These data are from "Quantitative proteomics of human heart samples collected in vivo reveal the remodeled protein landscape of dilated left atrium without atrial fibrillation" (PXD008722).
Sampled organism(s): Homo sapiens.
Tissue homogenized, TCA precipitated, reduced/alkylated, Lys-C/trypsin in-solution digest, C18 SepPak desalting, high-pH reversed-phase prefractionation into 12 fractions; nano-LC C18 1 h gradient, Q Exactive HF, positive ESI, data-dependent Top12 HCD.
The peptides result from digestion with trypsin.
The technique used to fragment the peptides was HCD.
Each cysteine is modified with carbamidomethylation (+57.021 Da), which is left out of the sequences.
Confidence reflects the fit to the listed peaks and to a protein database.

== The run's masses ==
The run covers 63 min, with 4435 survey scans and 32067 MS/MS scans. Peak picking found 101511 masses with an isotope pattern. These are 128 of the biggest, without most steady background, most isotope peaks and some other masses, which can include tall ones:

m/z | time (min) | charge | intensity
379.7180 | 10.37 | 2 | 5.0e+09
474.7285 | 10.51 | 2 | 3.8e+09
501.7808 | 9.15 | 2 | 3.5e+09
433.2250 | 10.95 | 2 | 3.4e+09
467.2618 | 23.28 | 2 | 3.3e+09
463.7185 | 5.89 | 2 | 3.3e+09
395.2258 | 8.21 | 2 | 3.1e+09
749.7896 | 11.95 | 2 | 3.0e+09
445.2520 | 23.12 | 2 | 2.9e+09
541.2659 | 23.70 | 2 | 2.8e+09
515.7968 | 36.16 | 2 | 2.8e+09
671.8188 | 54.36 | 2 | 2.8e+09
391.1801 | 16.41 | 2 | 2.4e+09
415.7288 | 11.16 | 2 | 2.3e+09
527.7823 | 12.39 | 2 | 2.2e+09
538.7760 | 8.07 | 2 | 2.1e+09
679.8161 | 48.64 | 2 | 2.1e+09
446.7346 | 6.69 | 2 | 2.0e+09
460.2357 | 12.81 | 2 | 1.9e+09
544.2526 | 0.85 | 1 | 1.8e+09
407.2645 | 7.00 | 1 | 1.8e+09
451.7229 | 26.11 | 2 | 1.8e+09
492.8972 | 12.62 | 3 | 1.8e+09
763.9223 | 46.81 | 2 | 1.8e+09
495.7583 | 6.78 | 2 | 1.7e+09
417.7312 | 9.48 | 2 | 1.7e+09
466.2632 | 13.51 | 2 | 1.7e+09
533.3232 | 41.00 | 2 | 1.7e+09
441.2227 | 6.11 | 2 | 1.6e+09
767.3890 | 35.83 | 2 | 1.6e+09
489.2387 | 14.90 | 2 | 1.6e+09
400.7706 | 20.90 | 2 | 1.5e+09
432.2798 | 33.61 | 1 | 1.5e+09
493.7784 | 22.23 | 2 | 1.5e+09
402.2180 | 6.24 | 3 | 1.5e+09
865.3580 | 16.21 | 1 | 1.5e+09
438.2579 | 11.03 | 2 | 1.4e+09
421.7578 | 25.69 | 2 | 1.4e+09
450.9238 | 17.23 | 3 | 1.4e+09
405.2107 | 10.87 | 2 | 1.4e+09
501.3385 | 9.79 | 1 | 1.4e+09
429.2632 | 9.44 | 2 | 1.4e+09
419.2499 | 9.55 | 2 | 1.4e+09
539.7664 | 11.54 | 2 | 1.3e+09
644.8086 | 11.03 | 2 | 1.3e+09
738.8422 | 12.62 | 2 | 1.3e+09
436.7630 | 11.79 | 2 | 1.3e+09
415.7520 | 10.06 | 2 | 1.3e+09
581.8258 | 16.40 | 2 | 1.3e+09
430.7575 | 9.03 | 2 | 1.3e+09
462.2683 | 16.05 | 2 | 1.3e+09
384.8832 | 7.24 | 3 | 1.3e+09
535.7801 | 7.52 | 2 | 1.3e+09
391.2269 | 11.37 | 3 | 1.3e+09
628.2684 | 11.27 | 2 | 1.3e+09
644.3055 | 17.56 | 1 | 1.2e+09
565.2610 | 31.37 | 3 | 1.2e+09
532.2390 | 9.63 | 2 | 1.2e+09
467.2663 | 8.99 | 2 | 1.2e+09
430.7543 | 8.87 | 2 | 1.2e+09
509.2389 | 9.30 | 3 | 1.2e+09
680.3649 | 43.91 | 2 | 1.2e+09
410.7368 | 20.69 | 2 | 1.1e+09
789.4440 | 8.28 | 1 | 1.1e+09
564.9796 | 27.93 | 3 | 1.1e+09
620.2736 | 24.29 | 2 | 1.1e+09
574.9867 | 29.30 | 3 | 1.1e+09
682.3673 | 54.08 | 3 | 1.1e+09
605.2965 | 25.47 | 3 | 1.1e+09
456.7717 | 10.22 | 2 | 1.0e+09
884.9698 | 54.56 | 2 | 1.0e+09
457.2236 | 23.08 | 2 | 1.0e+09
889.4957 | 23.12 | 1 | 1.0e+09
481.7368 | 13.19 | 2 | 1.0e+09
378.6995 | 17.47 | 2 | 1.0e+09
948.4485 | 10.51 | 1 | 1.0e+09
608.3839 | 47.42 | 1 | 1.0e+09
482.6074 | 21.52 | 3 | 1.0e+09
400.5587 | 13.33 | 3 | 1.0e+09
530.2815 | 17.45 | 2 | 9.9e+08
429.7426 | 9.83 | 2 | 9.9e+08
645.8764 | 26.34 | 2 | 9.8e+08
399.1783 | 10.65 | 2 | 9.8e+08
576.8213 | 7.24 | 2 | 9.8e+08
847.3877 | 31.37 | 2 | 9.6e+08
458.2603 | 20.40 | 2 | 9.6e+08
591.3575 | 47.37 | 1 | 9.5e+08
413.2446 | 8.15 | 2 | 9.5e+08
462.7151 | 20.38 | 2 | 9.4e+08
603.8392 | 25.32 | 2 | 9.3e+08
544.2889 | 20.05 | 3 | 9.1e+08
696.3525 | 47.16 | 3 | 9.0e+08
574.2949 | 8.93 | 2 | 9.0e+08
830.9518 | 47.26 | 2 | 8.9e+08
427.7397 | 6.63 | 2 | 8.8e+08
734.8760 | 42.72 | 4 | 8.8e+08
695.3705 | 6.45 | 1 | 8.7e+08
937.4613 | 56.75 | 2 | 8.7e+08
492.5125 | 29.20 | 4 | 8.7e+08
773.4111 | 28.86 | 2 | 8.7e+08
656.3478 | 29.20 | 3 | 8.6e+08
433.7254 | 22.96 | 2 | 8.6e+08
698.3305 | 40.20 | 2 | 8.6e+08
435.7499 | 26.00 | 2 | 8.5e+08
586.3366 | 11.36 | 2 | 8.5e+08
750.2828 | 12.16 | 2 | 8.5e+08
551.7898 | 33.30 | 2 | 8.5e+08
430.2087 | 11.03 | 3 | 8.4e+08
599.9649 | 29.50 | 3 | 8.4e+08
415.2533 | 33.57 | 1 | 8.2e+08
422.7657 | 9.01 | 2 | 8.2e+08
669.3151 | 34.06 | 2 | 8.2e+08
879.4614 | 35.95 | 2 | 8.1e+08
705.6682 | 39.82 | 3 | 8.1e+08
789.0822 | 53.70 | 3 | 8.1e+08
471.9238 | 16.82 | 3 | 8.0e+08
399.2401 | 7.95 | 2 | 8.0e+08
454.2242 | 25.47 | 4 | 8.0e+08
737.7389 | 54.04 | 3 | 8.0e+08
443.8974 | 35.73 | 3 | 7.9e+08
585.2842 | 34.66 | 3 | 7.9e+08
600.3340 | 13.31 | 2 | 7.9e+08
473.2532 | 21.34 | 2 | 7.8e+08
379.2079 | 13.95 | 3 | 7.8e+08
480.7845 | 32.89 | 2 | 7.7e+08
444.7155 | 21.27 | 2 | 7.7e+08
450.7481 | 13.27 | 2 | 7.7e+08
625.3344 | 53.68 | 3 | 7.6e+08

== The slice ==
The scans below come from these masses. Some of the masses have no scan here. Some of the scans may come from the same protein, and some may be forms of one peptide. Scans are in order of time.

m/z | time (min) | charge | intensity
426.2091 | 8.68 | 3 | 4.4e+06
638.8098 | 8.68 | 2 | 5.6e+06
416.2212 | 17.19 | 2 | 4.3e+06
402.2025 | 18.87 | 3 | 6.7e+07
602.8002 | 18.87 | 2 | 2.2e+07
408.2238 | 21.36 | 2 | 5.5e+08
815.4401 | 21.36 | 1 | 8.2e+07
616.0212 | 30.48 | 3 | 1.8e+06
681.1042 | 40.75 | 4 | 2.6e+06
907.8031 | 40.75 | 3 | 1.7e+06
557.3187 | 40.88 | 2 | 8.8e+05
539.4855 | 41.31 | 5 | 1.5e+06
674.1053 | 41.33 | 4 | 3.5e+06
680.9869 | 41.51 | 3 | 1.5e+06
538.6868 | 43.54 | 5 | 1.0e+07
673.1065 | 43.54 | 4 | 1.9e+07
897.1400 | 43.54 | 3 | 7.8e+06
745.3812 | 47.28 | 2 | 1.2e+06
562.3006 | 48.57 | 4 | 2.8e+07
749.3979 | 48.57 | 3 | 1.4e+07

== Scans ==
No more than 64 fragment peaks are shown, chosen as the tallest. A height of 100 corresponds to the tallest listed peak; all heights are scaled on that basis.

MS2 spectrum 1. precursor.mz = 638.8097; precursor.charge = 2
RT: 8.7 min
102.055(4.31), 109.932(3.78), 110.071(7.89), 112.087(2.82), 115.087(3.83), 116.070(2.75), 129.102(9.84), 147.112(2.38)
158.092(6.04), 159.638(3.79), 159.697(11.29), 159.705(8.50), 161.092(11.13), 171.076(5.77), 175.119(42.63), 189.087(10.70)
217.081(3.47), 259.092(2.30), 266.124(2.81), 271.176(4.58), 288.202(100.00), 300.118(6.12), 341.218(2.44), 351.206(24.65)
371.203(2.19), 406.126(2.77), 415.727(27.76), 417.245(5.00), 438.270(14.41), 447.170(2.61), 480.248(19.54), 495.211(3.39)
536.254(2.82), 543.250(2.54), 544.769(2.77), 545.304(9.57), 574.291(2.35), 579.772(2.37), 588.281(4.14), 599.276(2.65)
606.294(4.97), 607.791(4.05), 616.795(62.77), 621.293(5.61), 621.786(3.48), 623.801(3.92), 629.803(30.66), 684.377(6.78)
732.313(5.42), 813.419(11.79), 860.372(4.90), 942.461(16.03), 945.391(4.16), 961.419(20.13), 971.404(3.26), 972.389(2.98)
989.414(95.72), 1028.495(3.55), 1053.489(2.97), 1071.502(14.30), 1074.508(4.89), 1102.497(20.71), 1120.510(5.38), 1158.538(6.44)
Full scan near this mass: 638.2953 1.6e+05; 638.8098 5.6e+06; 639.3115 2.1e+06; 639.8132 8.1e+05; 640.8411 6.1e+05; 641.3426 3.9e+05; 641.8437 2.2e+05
Peak labels: 175.119 y(1) +R | 288.202 y(2) +I | 417.245 y(3) +E | 545.304 y(4) +Q | 351.206 y(5)++ +R | 415.727 y(6)++ +E | 480.248 y(7)++ +E | 544.769 y(8)++ +E | 588.281 y(9)++ +S | 189.087 b(2) +TS | 447.170 b(4) +EE | 732.313 b(6) +ER | 860.372 b(7) +Q | 989.414 b(8) +E | 495.211 b(8)++ | 1102.497 b(9) +I | 158.092 y(1)-NH3 | 271.176 y(2)-NH3 | 684.377 y(5)-NH3 | 813.419 y(6)-NH3 | 942.461 y(7)-NH3 | 1071.502 y(8)-NH3 | 536.254 y(8)-NH3++ | 1158.538 y(9)-NH3 | 579.772 y(9)-NH3++ | 171.076 b(2)-H2O | 300.118 b(3)-H2O | 971.404 b(8)-H2O | 972.389 b(8)-NH3 | 161.092 a(2) | 961.419 a(8) | 1074.508 a(9) | 629.803 parent-H2O++ | 217.081 internal SE | 259.092 internal EE | 543.250 internal EERQ | 102.055 immonium E | 112.087 immonium R-NH3
Candidates, best first:
#1 TSEEERQEIR (prob. 99%)
Protein: Phosphatase and actin regulator 2 (PHACTR2, O75167)

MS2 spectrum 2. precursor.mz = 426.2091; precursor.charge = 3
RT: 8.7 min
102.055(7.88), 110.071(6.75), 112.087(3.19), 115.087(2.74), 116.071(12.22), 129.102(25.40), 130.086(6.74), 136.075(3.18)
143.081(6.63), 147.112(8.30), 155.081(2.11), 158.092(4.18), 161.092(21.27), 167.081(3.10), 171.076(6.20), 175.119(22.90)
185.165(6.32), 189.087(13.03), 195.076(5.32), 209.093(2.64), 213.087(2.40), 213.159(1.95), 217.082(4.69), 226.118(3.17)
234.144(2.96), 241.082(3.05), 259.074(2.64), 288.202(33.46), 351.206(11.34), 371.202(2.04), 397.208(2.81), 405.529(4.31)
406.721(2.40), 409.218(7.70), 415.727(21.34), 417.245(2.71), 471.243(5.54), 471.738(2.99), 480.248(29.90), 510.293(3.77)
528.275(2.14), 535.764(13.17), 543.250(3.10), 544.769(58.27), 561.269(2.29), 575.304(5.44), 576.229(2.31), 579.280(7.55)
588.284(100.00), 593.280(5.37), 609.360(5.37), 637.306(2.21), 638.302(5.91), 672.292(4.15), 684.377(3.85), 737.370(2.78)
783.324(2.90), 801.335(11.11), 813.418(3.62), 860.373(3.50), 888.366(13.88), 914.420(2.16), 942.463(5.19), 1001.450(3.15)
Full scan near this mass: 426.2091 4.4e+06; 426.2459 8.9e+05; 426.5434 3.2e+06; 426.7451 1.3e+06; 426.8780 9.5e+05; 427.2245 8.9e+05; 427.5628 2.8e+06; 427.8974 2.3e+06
Same neutral mass as scan 1, at another charge and at about the same time. Shared peaks include scan 1's y(1), y(2), y(3), y(5)++, y(6)++, y(7)++, y(8)++ and y(9)++.
Peak labels: 175.119 y(1) +R | 288.202 y(2) +I | 417.245 y(3) +E | 351.206 y(5)++ +RQ | 415.727 y(6)++ +E | 480.248 y(7)++ +E | 544.769 y(8)++ +E | 588.284 y(9)++ +S | 189.087 b(2) +TS | 860.373 b(7) | 158.092 y(1)-NH3 | 528.275 y(4)-NH3 | 684.377 y(5)-NH3 | 813.418 y(6)-NH3 | 406.721 y(6)-H2O++ | 942.463 y(7)-NH3 | 471.243 y(7)-H2O++ | 471.738 y(7)-NH3++ | 535.764 y(8)-H2O++ | 579.280 y(9)-H2O++ | 171.076 b(2)-H2O | 161.092 a(2) | 217.082 internal SE | 543.250 internal EERQ | 102.055 immonium E | 112.087 immonium R-NH3
Candidates, best first:
#1 TSEEERQEIR (prob. 99%)
Protein: Phosphatase and actin regulator 2 (PHACTR2, O75167)

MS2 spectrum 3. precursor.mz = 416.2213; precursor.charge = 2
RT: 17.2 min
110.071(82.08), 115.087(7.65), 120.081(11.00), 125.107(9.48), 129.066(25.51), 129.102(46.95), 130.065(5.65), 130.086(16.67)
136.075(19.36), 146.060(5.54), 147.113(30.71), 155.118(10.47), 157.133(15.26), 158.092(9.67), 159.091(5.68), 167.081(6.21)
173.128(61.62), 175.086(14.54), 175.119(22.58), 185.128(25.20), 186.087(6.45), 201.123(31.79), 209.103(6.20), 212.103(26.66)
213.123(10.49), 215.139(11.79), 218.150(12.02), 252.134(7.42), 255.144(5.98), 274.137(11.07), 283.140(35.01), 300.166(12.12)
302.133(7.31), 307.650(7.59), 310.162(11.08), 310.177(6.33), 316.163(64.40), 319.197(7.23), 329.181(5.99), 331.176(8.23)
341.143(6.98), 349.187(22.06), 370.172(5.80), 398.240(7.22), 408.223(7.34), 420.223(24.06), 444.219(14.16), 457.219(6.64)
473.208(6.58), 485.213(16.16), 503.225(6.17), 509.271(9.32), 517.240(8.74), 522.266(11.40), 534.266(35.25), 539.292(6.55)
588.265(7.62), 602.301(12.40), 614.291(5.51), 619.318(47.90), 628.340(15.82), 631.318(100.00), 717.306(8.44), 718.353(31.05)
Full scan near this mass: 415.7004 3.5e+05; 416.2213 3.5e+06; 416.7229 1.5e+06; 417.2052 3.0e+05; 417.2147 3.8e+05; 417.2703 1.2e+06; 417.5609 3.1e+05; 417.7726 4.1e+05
Peak labels: 147.113 y(1) +K | 349.187 y(2) +W(ox) | 420.223 y(3) +A | 534.266 y(4) +N | 631.318 y(5) +P | 316.163 y(5)++ | 718.353 y(6) +S | 201.123 b(2) +LS | 129.102 y(1)-H2O | 130.086 y(1)-NH3 | 331.176 y(2)-H2O | 517.240 y(4)-NH3 | 614.291 y(5)-NH3 | 307.650 y(5)-NH3++ | 173.128 a(2) | 283.140 internal PNA | 370.172 internal SPNA | 485.213 internal PNAW(ox) | 159.091 immonium W
Candidates, best first:
#1 LSPNAW(ox)K (prob. 90%)
Protein: 2,4-dienoyl-CoA reductase [(3E)-enoyl-CoA-producing], mitochondrial (DECR1, Q16698)

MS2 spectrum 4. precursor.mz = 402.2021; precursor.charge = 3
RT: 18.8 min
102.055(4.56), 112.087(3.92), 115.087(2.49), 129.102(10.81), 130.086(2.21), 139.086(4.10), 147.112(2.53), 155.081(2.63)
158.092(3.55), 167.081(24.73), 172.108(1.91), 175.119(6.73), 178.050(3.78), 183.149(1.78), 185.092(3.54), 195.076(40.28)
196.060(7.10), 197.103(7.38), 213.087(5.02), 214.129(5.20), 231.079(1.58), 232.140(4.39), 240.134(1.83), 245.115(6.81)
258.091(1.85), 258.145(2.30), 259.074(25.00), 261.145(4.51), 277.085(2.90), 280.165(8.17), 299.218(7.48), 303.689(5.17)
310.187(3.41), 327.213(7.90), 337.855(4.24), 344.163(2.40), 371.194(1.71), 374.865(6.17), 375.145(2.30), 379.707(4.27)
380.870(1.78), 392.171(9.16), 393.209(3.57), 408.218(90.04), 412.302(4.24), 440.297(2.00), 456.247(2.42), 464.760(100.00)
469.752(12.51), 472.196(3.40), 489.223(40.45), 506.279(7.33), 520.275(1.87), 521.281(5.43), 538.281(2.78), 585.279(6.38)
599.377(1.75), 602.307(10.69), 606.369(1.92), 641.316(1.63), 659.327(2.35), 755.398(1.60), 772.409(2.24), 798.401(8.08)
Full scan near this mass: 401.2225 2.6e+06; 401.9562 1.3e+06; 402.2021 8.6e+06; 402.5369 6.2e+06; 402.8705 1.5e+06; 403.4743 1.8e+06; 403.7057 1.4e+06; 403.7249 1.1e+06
Peak labels: 175.119 y(1) +R | 232.140 y(2) +G | 392.171 y(3) +C | 489.223 y(4) +P | 245.115 y(4)++ | 602.307 y(5) +I | 379.707 y(6)++ +R | 408.218 y(7)++ +G | 464.760 y(8)++ +I | 538.281 y(9)++ +M(ox) | 277.085 b(2) +EM(ox) | 158.092 y(1)-NH3 | 214.129 y(2)-H2O | 375.145 y(3)-NH3 | 472.196 y(4)-NH3 | 371.194 y(6)-NH3++ | 798.401 y(7)-NH3 | 456.247 y(8)-NH3++ | 506.279 y(9)-CH4SO++ | 213.087 b(2)-CH4SO | 259.074 b(2)-H2O | 585.279 b(5)-H2O | 102.055 a(1) | 380.870 parent-CH4SO+++ | 258.091 internal PC | 327.213 internal IGR | 440.297 internal IGRI | 112.087 immonium R-NH3
Candidates, best first:
#1 EM(ox)IGRIPCGR (prob. 99%)
Protein: 2,4-dienoyl-CoA reductase [(3E)-enoyl-CoA-producing], mitochondrial (DECR1, Q16698)

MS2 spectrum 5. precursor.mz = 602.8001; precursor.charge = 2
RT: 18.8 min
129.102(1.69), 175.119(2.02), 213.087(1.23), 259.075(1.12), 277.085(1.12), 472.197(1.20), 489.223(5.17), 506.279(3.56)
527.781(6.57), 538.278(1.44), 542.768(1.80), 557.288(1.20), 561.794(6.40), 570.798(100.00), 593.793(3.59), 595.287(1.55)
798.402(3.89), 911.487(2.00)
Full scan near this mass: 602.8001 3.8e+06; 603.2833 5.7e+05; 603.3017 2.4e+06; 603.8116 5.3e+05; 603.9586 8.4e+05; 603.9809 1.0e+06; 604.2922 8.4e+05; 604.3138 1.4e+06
Same neutral mass as scan 4, at another charge and at about the same time. Recurring here: that scan's b(2), y(1), y(4) and y(9)++.
Peak labels: 175.119 y(1) +R | 489.223 y(4) +PCG | 538.278 y(9)++ | 277.085 b(2) +EM(ox) | 472.197 y(4)-NH3 | 798.402 y(7)-NH3 | 911.487 y(8)-NH3 | 506.279 y(9)-CH4SO++ | 213.087 b(2)-CH4SO | 259.075 b(2)-H2O | 570.798 parent-CH4SO++ | 593.793 parent-H2O++
Candidates, best first:
#1 EM(ox)IGRIPCGR (prob. 90%)
Protein: 2,4-dienoyl-CoA reductase [(3E)-enoyl-CoA-producing], mitochondrial (DECR1, Q16698)

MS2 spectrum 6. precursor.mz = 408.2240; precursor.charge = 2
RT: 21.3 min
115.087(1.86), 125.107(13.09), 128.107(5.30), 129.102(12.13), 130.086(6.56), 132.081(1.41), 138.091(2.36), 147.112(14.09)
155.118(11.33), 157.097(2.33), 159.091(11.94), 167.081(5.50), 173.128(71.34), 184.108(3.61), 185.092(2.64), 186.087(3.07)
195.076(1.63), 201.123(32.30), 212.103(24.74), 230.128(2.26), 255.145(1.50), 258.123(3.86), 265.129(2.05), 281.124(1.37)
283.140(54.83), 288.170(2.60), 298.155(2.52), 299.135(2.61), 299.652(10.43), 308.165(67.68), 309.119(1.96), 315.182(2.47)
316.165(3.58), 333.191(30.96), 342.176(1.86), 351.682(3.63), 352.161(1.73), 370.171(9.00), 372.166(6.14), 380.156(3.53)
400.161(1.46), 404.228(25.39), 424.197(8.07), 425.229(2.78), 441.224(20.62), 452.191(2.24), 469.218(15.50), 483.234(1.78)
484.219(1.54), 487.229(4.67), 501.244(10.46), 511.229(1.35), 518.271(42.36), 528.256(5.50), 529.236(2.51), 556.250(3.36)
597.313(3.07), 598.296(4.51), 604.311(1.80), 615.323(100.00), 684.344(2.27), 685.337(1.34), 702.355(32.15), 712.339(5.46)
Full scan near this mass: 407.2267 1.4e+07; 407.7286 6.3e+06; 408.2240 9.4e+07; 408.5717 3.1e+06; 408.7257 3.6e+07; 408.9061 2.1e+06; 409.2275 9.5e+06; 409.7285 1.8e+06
Compared with scan 3, the neutral mass is about 15.99 Da lighter. The peaks in common include that scan's b(2) and y(1). Shifted by that mass, divided by the ion's charge: that scan's y(2) to 333.191, y(3) to 404.228, y(4) to 518.271, y(5) to 615.323, y(5)++ to 308.165.
Peak labels: 147.112 y(1) +K | 333.191 y(2) +W | 404.228 y(3) +A | 518.271 y(4) +N | 615.323 y(5) +P | 308.165 y(5)++ | 702.355 y(6) +S | 351.682 y(6)++ | 201.123 b(2) +LS | 129.102 y(1)-H2O | 130.086 y(1)-NH3 | 315.182 y(2)-H2O | 316.165 y(2)-NH3 | 501.244 y(4)-NH3 | 598.296 y(5)-NH3 | 299.652 y(5)-NH3++ | 684.344 y(6)-H2O | 173.128 a(2) | 157.097 internal SP-CO | 167.081 internal SP-H2O | 184.108 internal PN-CO | 185.092 internal SP | 186.087 internal NA | 212.103 internal PN | 230.128 internal AW-CO | 258.123 internal AW | 281.124 internal SPN-H2O | 283.140 internal PNA | 299.135 internal SPN | 370.171 internal SPNA | 372.166 internal NAW | 469.218 internal PNAW | 159.091 immonium W
Candidates, best first:
#1 LSPNAWK (prob. 99%)
Protein: 2,4-dienoyl-CoA reductase [(3E)-enoyl-CoA-producing], mitochondrial (DECR1, Q16698)

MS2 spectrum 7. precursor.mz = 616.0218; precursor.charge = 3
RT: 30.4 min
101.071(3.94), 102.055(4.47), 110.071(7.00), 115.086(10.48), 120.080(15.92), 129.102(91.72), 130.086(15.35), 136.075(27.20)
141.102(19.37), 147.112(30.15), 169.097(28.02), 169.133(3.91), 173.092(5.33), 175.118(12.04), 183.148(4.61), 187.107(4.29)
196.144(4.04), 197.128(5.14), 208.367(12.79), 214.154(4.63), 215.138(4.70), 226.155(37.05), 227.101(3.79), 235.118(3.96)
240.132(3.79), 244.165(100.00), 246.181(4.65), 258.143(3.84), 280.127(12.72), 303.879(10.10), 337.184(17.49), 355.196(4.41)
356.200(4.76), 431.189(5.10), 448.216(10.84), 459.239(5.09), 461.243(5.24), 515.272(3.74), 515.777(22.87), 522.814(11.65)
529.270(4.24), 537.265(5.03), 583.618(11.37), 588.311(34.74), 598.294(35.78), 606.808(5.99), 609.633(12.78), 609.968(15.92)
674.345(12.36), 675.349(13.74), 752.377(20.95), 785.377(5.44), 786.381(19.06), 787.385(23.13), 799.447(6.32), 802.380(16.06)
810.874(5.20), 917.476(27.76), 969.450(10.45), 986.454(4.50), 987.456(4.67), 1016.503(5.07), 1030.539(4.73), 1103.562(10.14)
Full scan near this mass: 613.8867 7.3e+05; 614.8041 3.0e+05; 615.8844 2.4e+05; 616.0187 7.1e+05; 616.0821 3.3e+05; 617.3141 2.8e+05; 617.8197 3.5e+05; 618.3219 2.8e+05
Peak labels: none made
Candidates, best first: no confident match

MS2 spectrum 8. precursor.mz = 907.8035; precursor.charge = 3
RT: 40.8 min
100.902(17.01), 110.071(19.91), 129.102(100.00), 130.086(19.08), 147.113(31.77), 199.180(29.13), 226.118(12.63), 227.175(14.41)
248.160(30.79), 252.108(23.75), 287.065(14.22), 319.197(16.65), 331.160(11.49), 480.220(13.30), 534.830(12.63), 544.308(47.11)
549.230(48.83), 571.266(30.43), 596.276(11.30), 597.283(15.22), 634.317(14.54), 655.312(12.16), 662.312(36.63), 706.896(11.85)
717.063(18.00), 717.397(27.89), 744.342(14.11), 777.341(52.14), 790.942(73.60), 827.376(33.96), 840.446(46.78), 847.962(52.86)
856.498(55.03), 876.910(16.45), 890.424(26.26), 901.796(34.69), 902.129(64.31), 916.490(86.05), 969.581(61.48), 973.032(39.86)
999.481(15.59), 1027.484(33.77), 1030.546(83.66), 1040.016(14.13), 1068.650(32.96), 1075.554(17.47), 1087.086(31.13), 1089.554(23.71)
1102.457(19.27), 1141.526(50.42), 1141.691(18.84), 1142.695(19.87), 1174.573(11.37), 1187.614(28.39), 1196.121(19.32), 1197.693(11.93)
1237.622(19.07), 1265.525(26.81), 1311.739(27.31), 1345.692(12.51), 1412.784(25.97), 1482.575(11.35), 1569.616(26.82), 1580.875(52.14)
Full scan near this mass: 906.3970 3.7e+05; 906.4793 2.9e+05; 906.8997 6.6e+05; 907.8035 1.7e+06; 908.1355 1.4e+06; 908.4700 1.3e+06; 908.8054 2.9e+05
Peak labels: 147.113 y(1) +K | 248.160 y(2) +T | 319.197 y(3) +A | 544.308 y(5) +PQ | 856.498 y(8) +GRV | 969.581 y(9) +I | 1068.650 y(10) +V | 534.830 y(10)++ | 1197.693 y(11) +E | 1311.739 y(12) +N | 1412.784 y(13) +T | 706.896 y(13)++ | 1580.875 y(15) +PA | 790.942 y(15)++ | 847.962 y(16)++ +N | 916.490 y(17)++ +H | 973.032 y(18)++ +I | 1030.546 y(19)++ +D | 1087.086 y(20)++ +I | 1196.121 y(21)++ +W(diox) | 840.446 y(22)+++ +K | 331.160 b(3) +SDK | 549.230 b(4) +W(diox) | 662.312 b(5) +I | 777.341 b(6) +D | 890.424 b(7) +I | 1027.484 b(8) +H | 1141.526 b(9) +N | 571.266 b(9)++ | 655.312 b(11)++ +PA | 827.376 b(14)++ +TNE | 876.910 b(15)++ +V | 1040.016 b(18)++ +IGR | 1089.554 b(19)++ +V | 1237.622 b(22)++ +PQA | 129.102 y(1)-H2O | 130.086 y(1)-NH3 | 1187.614 y(21)-NH3++ | 634.317 a(5) | 901.796 parent-H2O+++ | 902.129 parent-NH3+++ | 226.118 internal PQ | 252.108 internal HN | 480.220 internal DIHN | 110.071 immonium H
Candidates, best first:
#1 SDKW(diox)IDIHNPATNEVIGRVPQATK (prob. 90%)
Protein: Methylmalonate-semialdehyde/malonate-semialdehyde dehydrogenase [acylating], mitochondrial (ALDH6A1, Q02252)

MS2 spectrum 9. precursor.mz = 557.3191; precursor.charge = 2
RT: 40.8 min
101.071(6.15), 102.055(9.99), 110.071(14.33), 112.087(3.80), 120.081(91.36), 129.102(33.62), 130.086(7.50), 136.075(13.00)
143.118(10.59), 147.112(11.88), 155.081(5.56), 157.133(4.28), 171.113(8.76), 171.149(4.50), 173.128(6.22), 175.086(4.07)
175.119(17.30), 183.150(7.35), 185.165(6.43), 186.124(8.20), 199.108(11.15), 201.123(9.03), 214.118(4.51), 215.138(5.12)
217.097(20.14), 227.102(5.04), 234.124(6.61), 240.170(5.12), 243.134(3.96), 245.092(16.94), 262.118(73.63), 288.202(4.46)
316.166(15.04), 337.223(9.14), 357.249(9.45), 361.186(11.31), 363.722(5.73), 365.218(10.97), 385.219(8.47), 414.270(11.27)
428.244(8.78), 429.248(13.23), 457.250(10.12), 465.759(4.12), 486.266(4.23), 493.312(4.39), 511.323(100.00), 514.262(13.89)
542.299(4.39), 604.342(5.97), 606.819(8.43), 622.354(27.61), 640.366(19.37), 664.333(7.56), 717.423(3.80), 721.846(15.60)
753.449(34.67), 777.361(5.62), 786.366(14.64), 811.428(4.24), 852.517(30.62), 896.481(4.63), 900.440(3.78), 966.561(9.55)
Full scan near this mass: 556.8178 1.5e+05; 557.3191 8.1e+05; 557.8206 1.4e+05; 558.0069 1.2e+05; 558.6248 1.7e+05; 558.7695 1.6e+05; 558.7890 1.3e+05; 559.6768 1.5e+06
Peak labels: 147.112 y(1) +K | 357.249 y(3) +PI | 414.270 y(4) +G | 511.323 y(5) +P | 640.366 y(6) +Q(deam) | 753.449 y(7) +I | 852.517 y(8) +V | 966.561 y(9) +N | 262.118 b(2) +FN | 361.186 b(3) +V | 129.102 y(1)-H2O | 130.086 y(1)-NH3 | 245.092 b(2)-NH3 | 234.124 a(2) | 155.081 internal PG | 186.124 internal NV-CO | 199.108 internal Q(deam)P-CO | 214.118 internal NV | 215.138 internal IQ(deam)-CO | 227.102 internal Q(deam)P | 243.134 internal IQ(deam) | 365.218 internal PGPI | 120.081 immonium F
Candidates, best first:
#1 FNVIQ(deam)PGPIK (prob. 99%)
Protein: 2,4-dienoyl-CoA reductase [(3E)-enoyl-CoA-producing], mitochondrial (DECR1, Q16698)

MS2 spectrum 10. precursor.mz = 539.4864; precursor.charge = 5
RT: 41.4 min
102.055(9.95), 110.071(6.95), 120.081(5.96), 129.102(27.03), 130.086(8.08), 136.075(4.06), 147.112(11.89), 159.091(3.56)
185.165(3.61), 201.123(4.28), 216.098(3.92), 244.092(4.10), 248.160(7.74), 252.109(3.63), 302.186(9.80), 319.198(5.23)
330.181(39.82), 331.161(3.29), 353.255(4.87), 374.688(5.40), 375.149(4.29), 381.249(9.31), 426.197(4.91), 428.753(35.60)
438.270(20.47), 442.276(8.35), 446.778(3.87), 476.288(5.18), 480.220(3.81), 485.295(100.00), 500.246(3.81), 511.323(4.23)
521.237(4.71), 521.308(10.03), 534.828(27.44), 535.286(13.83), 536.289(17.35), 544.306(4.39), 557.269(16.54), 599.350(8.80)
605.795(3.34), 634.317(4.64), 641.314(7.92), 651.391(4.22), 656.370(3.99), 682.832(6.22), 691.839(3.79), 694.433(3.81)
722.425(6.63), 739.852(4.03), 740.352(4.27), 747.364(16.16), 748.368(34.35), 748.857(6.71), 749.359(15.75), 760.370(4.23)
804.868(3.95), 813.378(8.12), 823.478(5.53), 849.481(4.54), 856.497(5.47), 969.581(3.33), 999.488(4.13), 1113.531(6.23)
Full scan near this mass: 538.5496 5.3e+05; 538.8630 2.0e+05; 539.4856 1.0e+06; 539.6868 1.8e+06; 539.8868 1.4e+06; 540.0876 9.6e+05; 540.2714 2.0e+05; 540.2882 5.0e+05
Relative to scan 8, this peptide measures about 27.99 Da lighter. Shared peaks include scan 8's b(3), y(1), y(2), y(3), y(5), y(8), y(9) and y(10)++. Moved by the same mass, divided by the ion's charge: that scan's b(4) to 521.237, b(5) to 634.317, b(8) to 999.488, b(9) to 1113.531, b(9)++ to 557.269.
Peak labels: 147.112 y(1) +K | 248.160 y(2) +T | 319.198 y(3) +A | 544.306 y(5) +PQ | 856.497 y(8) +GRV | 428.753 y(8)++ | 969.581 y(9) +I | 485.295 y(9)++ | 534.828 y(10)++ +V | 599.350 y(11)++ +E | 656.370 y(12)++ +N | 331.161 b(3) +SDK | 521.237 b(4) +W(kyn) | 634.317 b(5) +I | 999.488 b(8) +DIH | 500.246 b(8)++ | 1113.531 b(9) +N | 557.269 b(9)++ | 605.795 b(10)++ +P | 641.314 b(11)++ +A | 691.839 b(12)++ +T | 748.857 b(13)++ +N | 813.378 b(14)++ +E | 129.102 y(1)-H2O | 130.086 y(1)-NH3 | 476.288 y(9)-H2O++ | 682.832 b(12)-H2O++ | 739.852 b(13)-H2O++ | 740.352 b(13)-NH3++ | 804.868 b(14)-NH3++ | 216.098 internal TN | 244.092 internal NE | 252.109 internal HN | 480.220 internal DIHN | 102.055 immonium E | 110.071 immonium H | 159.091 immonium W
Candidates, best first:
#1 SDKW(kyn)IDIHNPATNEVIGRVPQATK (prob. 90%)
Protein: Methylmalonate-semialdehyde/malonate-semialdehyde dehydrogenase [acylating], mitochondrial (ALDH6A1, Q02252)

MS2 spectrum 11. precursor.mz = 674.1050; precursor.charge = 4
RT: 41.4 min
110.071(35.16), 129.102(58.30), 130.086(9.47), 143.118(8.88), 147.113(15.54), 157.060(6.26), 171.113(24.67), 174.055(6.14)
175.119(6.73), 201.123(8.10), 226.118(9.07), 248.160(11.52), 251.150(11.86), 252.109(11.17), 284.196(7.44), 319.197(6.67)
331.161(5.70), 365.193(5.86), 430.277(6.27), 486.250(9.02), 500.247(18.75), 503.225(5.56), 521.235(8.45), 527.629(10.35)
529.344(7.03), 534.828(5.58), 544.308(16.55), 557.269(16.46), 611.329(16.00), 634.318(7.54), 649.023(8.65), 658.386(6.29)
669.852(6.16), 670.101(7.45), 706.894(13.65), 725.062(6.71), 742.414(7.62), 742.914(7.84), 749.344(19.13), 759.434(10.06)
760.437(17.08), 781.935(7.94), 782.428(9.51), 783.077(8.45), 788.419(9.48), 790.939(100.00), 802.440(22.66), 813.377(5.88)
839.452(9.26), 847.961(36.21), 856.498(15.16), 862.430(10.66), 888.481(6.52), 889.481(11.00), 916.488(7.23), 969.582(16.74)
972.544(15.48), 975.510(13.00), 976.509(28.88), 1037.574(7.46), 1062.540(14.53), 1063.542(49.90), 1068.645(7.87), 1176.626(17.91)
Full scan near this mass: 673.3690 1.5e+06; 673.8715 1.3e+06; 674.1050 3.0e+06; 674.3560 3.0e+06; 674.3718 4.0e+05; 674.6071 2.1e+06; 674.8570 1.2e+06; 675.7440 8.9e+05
The same neutral mass as scan 10, at another charge and at about the same time. Recurring here: that scan's b(14)++, y(1), y(2), y(3), y(5), y(8), y(9) and y(10)++.
Peak labels: 147.113 y(1) +K | 248.160 y(2) +T | 319.197 y(3) +A | 544.308 y(5) +PQ | 856.498 y(8) +GRV | 969.582 y(9) +I | 1068.645 y(10) +V | 534.828 y(10)++ | 706.894 y(13)++ +TNE | 742.414 y(14)++ +A | 790.939 y(15)++ +P | 527.629 y(15)+++ | 847.961 y(16)++ +N | 916.488 y(17)++ +H | 611.329 y(17)+++ | 649.023 y(18)+++ +I | 725.062 y(20)+++ +ID | 788.419 y(21)+++ +W(kyn) | 331.161 b(3) +SDK | 521.235 b(4) +W(kyn) | 634.318 b(5) +I | 749.344 b(6) +D | 862.430 b(7) +I | 500.247 b(8)++ +H | 557.269 b(9)++ +N | 813.377 b(14)++ | 129.102 y(1)-H2O | 130.086 y(1)-NH3 | 781.935 y(15)-H2O++ | 782.428 y(15)-NH3++ | 839.452 y(16)-NH3++ | 503.225 b(4)-H2O | 669.852 parent-NH3++++ | 143.118 internal IG-CO | 171.113 internal IG | 226.118 internal PQ | 251.150 internal IH | 252.109 internal HN | 365.193 internal IHN | 110.071 immonium H | 670.101 parent-NH3++++ isotope | 742.914 y(14)++ isotope
Candidates, best first:
#1 SDKW(kyn)IDIHNPATNEVIGRVPQATK (prob. 90%)
Protein: Methylmalonate-semialdehyde/malonate-semialdehyde dehydrogenase [acylating], mitochondrial (ALDH6A1, Q02252)

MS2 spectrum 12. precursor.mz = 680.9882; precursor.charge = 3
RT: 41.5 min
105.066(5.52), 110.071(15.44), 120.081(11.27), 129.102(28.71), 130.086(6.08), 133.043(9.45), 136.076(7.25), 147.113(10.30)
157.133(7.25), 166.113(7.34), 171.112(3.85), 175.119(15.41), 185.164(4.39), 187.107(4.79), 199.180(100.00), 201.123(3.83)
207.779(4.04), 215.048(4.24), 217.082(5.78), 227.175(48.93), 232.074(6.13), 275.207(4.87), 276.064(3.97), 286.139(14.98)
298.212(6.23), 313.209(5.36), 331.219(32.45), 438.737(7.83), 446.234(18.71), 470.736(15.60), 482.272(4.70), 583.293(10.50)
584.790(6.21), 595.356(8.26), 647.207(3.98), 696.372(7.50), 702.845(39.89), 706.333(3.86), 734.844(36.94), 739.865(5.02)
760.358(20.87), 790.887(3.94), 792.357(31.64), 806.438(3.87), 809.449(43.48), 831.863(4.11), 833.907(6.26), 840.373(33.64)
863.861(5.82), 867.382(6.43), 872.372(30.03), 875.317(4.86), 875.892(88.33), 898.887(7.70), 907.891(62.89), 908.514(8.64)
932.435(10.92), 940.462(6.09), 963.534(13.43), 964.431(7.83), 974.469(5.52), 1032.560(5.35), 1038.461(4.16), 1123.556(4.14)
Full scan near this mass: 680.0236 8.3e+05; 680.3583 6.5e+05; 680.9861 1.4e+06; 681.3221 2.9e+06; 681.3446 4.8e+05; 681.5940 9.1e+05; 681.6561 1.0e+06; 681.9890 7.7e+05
Peak labels: 175.119 y(1) +R | 331.219 y(2) +R | 166.113 y(2)++ | 940.462 y(7) | 470.736 y(7)++ | 584.790 y(9)++ +ID | 706.333 y(11)++ +NE | 734.844 y(12)++ +G | 792.357 y(13)++ +D | 872.372 y(14)++ +C | 907.891 y(15)++ +A | 964.431 y(16)++ +L | 227.175 b(2) +LL | 298.212 b(3) +A | 313.209 y(2)-H2O | 438.737 y(7)-CH4SO++ | 1038.461 y(8)-NH3 | 702.845 y(12)-CH4SO++ | 760.358 y(13)-CH4SO++ | 840.373 y(14)-CH4SO++ | 863.861 y(14)-NH3++ | 875.892 y(15)-CH4SO++ | 898.887 y(15)-H2O++ | 932.435 y(16)-CH4SO++ | 199.180 a(2) | 217.082 internal DT | 232.074 internal AC | 276.064 internal CD | 120.081 immonium F | 133.043 immonium C(cam)
Candidates, best first:
#1 LLACDGNEIDTM(ox)FVDRR (prob. 99%)
Protein: Phosphatidylserine lipase ABHD16A (ABHD16A, O95870)

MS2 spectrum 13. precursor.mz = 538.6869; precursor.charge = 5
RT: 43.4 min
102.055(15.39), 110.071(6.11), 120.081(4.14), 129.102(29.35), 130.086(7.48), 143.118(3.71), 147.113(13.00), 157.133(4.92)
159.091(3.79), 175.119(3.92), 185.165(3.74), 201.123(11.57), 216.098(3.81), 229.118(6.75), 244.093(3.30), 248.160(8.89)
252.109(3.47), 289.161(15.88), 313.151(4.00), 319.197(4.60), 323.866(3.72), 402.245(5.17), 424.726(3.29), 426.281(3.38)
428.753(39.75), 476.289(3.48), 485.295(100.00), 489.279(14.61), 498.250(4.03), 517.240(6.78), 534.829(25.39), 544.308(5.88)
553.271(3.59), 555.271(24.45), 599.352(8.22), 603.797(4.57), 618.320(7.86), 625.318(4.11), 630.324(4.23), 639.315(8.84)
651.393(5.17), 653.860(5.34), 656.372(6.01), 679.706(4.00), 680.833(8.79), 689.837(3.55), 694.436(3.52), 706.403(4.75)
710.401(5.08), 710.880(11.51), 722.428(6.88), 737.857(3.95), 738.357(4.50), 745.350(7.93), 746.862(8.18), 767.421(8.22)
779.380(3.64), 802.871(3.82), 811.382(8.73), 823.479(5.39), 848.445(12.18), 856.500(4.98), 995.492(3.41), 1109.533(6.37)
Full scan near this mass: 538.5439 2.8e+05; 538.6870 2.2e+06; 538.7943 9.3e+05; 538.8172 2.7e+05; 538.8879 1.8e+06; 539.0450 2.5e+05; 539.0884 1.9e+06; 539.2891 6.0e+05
Relative to scan 11, the neutral mass is about 3.99 Da lighter. The peaks in common include scan 11's y(1), y(2), y(3), y(5), y(8) and y(10)++. Shifted by that mass, divided by the ion's charge: that scan's b(4) to 517.240, b(5) to 630.324, b(6) to 745.350, b(8)++ to 498.250, b(9)++ to 555.271.
Peak labels: 147.113 y(1) +K | 248.160 y(2) +T | 319.197 y(3) +A | 544.308 y(5) +PQ | 856.500 y(8) +GRV | 428.753 y(8)++ | 485.295 y(9)++ +I | 323.866 y(9)+++ | 534.829 y(10)++ +V | 599.352 y(11)++ +E | 656.372 y(12)++ +N | 517.240 b(4) | 630.324 b(5) +I | 745.350 b(6) +D | 995.492 b(8) +IH | 498.250 b(8)++ | 1109.533 b(9) +N | 555.271 b(9)++ | 603.797 b(10)++ +P | 639.315 b(11)++ +A | 689.837 b(12)++ +T | 746.862 b(13)++ +N | 811.382 b(14)++ +E | 848.445 b(23)+++ | 129.102 y(1)-H2O | 130.086 y(1)-NH3 | 476.289 y(9)-H2O++ | 313.151 b(3)-H2O | 680.833 b(12)-H2O++ | 737.857 b(13)-H2O++ | 802.871 b(14)-NH3++ | 201.123 internal ID-CO | 216.098 internal TN | 229.118 internal ID | 244.093 internal NE | 252.109 internal HN | 426.281 internal VIGR | 102.055 immonium E | 110.071 immonium H | 159.091 immonium W | 738.357 b(13)-H2O++ isotope
Candidates, best first:
#1 SDKWIDIHNPATNEVIGRVPQATK (prob. 99%)
Protein: Methylmalonate-semialdehyde/malonate-semialdehyde dehydrogenase [acylating], mitochondrial (ALDH6A1, Q02252)

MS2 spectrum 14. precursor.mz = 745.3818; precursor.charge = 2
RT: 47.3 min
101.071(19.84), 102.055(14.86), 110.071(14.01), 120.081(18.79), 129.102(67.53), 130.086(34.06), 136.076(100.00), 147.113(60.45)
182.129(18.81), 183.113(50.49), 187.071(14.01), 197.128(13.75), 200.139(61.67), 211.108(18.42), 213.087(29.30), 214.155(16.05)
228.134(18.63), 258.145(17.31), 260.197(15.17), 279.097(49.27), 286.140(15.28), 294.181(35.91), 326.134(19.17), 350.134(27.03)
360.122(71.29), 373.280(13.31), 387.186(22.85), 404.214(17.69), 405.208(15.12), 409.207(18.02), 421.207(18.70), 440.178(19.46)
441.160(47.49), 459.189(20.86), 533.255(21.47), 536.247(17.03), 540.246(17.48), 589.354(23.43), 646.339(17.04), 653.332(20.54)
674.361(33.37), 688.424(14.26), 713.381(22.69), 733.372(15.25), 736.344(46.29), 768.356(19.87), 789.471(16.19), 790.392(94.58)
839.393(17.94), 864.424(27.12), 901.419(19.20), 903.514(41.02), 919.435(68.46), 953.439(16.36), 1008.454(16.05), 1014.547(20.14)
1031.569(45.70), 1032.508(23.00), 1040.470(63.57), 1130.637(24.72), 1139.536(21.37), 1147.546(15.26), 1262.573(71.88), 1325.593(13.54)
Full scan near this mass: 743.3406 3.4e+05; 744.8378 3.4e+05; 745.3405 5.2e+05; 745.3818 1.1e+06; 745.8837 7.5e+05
Peak labels: 147.113 y(1) +K | 260.197 y(2) +I | 373.280 y(3) +L | 589.354 y(5) +SE | 688.424 y(6) +V | 789.471 y(7) +T | 903.514 y(8) +N | 1031.569 y(9) +Q | 1130.637 y(10) +V | 213.087 b(2) +PD | 360.122 b(3) +M(ox) | 459.189 b(4) +V | 129.102 y(1)-H2O | 130.086 y(1)-NH3 | 1014.547 y(9)-NH3 | 713.381 parent-CH4SO++ | 101.071 immonium Q | 102.055 immonium E
Candidates, best first:
#1 PDM(ox)VQNTVSELIK (prob. 99%)
Protein: 2,4-dienoyl-CoA reductase [(3E)-enoyl-CoA-producing], mitochondrial (DECR1, Q16698)

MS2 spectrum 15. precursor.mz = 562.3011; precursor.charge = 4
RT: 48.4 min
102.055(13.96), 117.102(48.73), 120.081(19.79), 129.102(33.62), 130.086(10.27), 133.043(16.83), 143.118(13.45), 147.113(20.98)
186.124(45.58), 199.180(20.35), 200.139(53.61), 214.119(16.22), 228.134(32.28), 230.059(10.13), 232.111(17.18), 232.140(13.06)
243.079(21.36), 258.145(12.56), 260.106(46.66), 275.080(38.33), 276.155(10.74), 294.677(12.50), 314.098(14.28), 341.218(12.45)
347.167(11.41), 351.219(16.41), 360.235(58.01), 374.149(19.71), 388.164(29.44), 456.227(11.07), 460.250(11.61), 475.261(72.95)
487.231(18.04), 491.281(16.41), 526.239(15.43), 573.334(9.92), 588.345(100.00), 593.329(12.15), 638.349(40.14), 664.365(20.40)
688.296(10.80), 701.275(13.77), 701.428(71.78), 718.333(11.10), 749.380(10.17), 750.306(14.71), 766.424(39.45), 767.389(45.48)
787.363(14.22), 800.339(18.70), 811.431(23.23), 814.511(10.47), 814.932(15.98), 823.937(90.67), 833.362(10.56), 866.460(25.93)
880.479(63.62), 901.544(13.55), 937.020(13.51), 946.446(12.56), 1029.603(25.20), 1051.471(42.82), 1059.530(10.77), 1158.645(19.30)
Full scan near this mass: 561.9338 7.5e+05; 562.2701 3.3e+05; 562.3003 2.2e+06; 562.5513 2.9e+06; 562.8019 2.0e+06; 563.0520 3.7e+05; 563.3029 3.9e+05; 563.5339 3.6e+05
Peak labels: 147.113 y(1) +K | 360.235 y(3) +GR | 475.261 y(4) +D | 588.345 y(5) +L | 294.677 y(5)++ | 701.428 y(6) +L | 351.219 y(6)++ | 814.511 y(7) +I | 901.544 y(8) +S | 1029.603 y(10) +GA | 1158.645 y(11) +E | 766.424 y(15)++ | 823.937 y(16)++ +D | 880.479 y(17)++ +I | 937.020 y(18)++ +L | 260.106 b(2) +VC | 374.149 b(3) +N | 487.231 b(4) +L | 129.102 y(1)-H2O | 130.086 y(1)-NH3 | 814.932 y(16)-H2O++ | 232.111 a(2) | 200.139 internal NL-CO | 228.134 internal NL | 258.145 internal KE | 275.080 internal CN | 341.218 internal NLI | 388.164 internal CNL | 102.055 immonium E | 133.043 immonium C(cam)
Candidates, best first:
#1 VCNLIDSGTKEGASILLDGRK (prob. 99%)
Protein: Methylmalonate-semialdehyde/malonate-semialdehyde dehydrogenase [acylating], mitochondrial (ALDH6A1, Q02252)
Another precursor seems to contribute: NVQAEEM(ox)VEFSSGLK (3+, m/z 561.94): 214.119 b(2) | 491.281 y(5) | 638.349 y(6) | 767.389 y(7) | 866.460 y(8)

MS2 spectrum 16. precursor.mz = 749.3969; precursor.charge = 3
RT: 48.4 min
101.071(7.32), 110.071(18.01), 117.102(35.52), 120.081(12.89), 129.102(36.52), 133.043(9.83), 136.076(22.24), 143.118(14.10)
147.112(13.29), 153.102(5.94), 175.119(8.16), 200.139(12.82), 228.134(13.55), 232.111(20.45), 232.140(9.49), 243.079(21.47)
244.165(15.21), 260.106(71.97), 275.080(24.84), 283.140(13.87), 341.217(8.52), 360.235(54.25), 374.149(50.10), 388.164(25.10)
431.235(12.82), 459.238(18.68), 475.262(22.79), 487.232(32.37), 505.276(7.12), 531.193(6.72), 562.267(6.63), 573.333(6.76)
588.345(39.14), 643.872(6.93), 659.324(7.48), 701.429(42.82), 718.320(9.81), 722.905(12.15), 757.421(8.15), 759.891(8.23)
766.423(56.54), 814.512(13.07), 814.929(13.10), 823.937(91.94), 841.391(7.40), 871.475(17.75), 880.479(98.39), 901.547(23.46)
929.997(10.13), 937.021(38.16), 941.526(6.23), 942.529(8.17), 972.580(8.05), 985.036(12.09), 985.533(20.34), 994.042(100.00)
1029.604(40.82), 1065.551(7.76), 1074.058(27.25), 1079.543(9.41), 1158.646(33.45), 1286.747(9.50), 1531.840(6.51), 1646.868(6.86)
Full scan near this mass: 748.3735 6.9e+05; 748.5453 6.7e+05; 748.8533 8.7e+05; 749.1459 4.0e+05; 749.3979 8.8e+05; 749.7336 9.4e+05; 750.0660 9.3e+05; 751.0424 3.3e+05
The same neutral mass as scan 15, in a different charge state and at about the same time. Recurring here: that scan's y(7), y(8), y(10), y(11), y(15)++, y(16)++, y(17)++ and y(18)++.
Peak labels: 147.112 y(1) +K | 360.235 y(3) +GR | 475.262 y(4) +D | 588.345 y(5) +L | 701.429 y(6) +L | 814.512 y(7) +I | 901.547 y(8) +S | 972.580 y(9) +A | 1029.604 y(10) +G | 1158.646 y(11) +E | 1286.747 y(12) +K | 643.872 y(12)++ | 722.905 y(14)++ +GT | 1531.840 y(15) +S | 766.423 y(15)++ | 1646.868 y(16) +D | 823.937 y(16)++ | 880.479 y(17)++ +I | 937.021 y(18)++ +L | 994.042 y(19)++ +N | 1074.058 y(20)++ +C | 260.106 b(2) +VC | 374.149 b(3) +N | 487.232 b(4) +L | 129.102 y(1)-H2O | 757.421 y(15)-H2O++ | 814.929 y(16)-H2O++ | 871.475 y(17)-H2O++ | 985.036 y(19)-H2O++ | 985.533 y(19)-NH3++ | 1065.551 y(20)-NH3++ | 841.391 b(8)-H2O | 232.111 a(2) | 459.238 a(4) | 200.139 internal NL-CO | 228.134 internal NL | 275.080 internal CN | 341.217 internal NLI | 388.164 internal CNL | 133.043 immonium C(cam)
Candidates, best first:
#1 VCNLIDSGTKEGASILLDGRK (prob. 99%)
Protein: Methylmalonate-semialdehyde/malonate-semialdehyde dehydrogenase [acylating], mitochondrial (ALDH6A1, Q02252)

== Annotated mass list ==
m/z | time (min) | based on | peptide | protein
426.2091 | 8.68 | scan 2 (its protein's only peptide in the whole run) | TSEEERQEIR | PHACTR2 (rests on one peptide)
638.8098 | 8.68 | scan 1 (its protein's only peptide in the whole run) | TSEEERQEIR | PHACTR2 (rests on one peptide)
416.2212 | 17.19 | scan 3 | LSPNAW(ox)K | DECR1
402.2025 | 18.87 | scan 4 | EM(ox)IGRIPCGR | DECR1
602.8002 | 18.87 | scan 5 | EM(ox)IGRIPCGR | DECR1
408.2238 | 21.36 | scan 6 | LSPNAWK | DECR1
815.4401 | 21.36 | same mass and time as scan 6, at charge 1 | LSPNAWK | DECR1
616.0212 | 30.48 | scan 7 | unknown | -
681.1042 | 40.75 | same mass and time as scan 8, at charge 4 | SDKW(diox)IDIHNPATNEVIGRVPQATK | ALDH6A1
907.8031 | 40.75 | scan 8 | SDKW(diox)IDIHNPATNEVIGRVPQATK | ALDH6A1
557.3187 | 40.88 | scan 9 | FNVIQ(deam)PGPIK | DECR1
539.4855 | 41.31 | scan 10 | SDKW(kyn)IDIHNPATNEVIGRVPQATK | ALDH6A1
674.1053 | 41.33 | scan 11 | SDKW(kyn)IDIHNPATNEVIGRVPQATK | ALDH6A1
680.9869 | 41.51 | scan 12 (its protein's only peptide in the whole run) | LLACDGNEIDTM(ox)FVDRR | ABHD16A (rests on one peptide)
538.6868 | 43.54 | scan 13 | SDKWIDIHNPATNEVIGRVPQATK | ALDH6A1
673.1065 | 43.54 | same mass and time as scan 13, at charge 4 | SDKWIDIHNPATNEVIGRVPQATK | ALDH6A1
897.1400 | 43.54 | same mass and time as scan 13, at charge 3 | SDKWIDIHNPATNEVIGRVPQATK | ALDH6A1
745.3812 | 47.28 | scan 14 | PDM(ox)VQNTVSELIK | DECR1
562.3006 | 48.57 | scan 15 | VCNLIDSGTKEGASILLDGRK | ALDH6A1
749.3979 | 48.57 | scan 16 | VCNLIDSGTKEGASILLDGRK | ALDH6A1

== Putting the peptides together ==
- Scans 3, 4, 5, 6, 9 and 14: 4 peptides of 2,4-dienoyl-CoA reductase [(3E)-enoyl-CoA-producing], mitochondrial (DECR1, Q16698). These scans cover residues 121-133, 156-162, 235-244 and 261-270 of its 335 residues.
- Scans 8, 10, 11, 13, 15 and 16: 2 peptides of Methylmalonate-semialdehyde/malonate-semialdehyde dehydrogenase [acylating], mitochondrial (ALDH6A1, Q02252). These scans cover residues 53-76 and 367-387 of its 535 residues.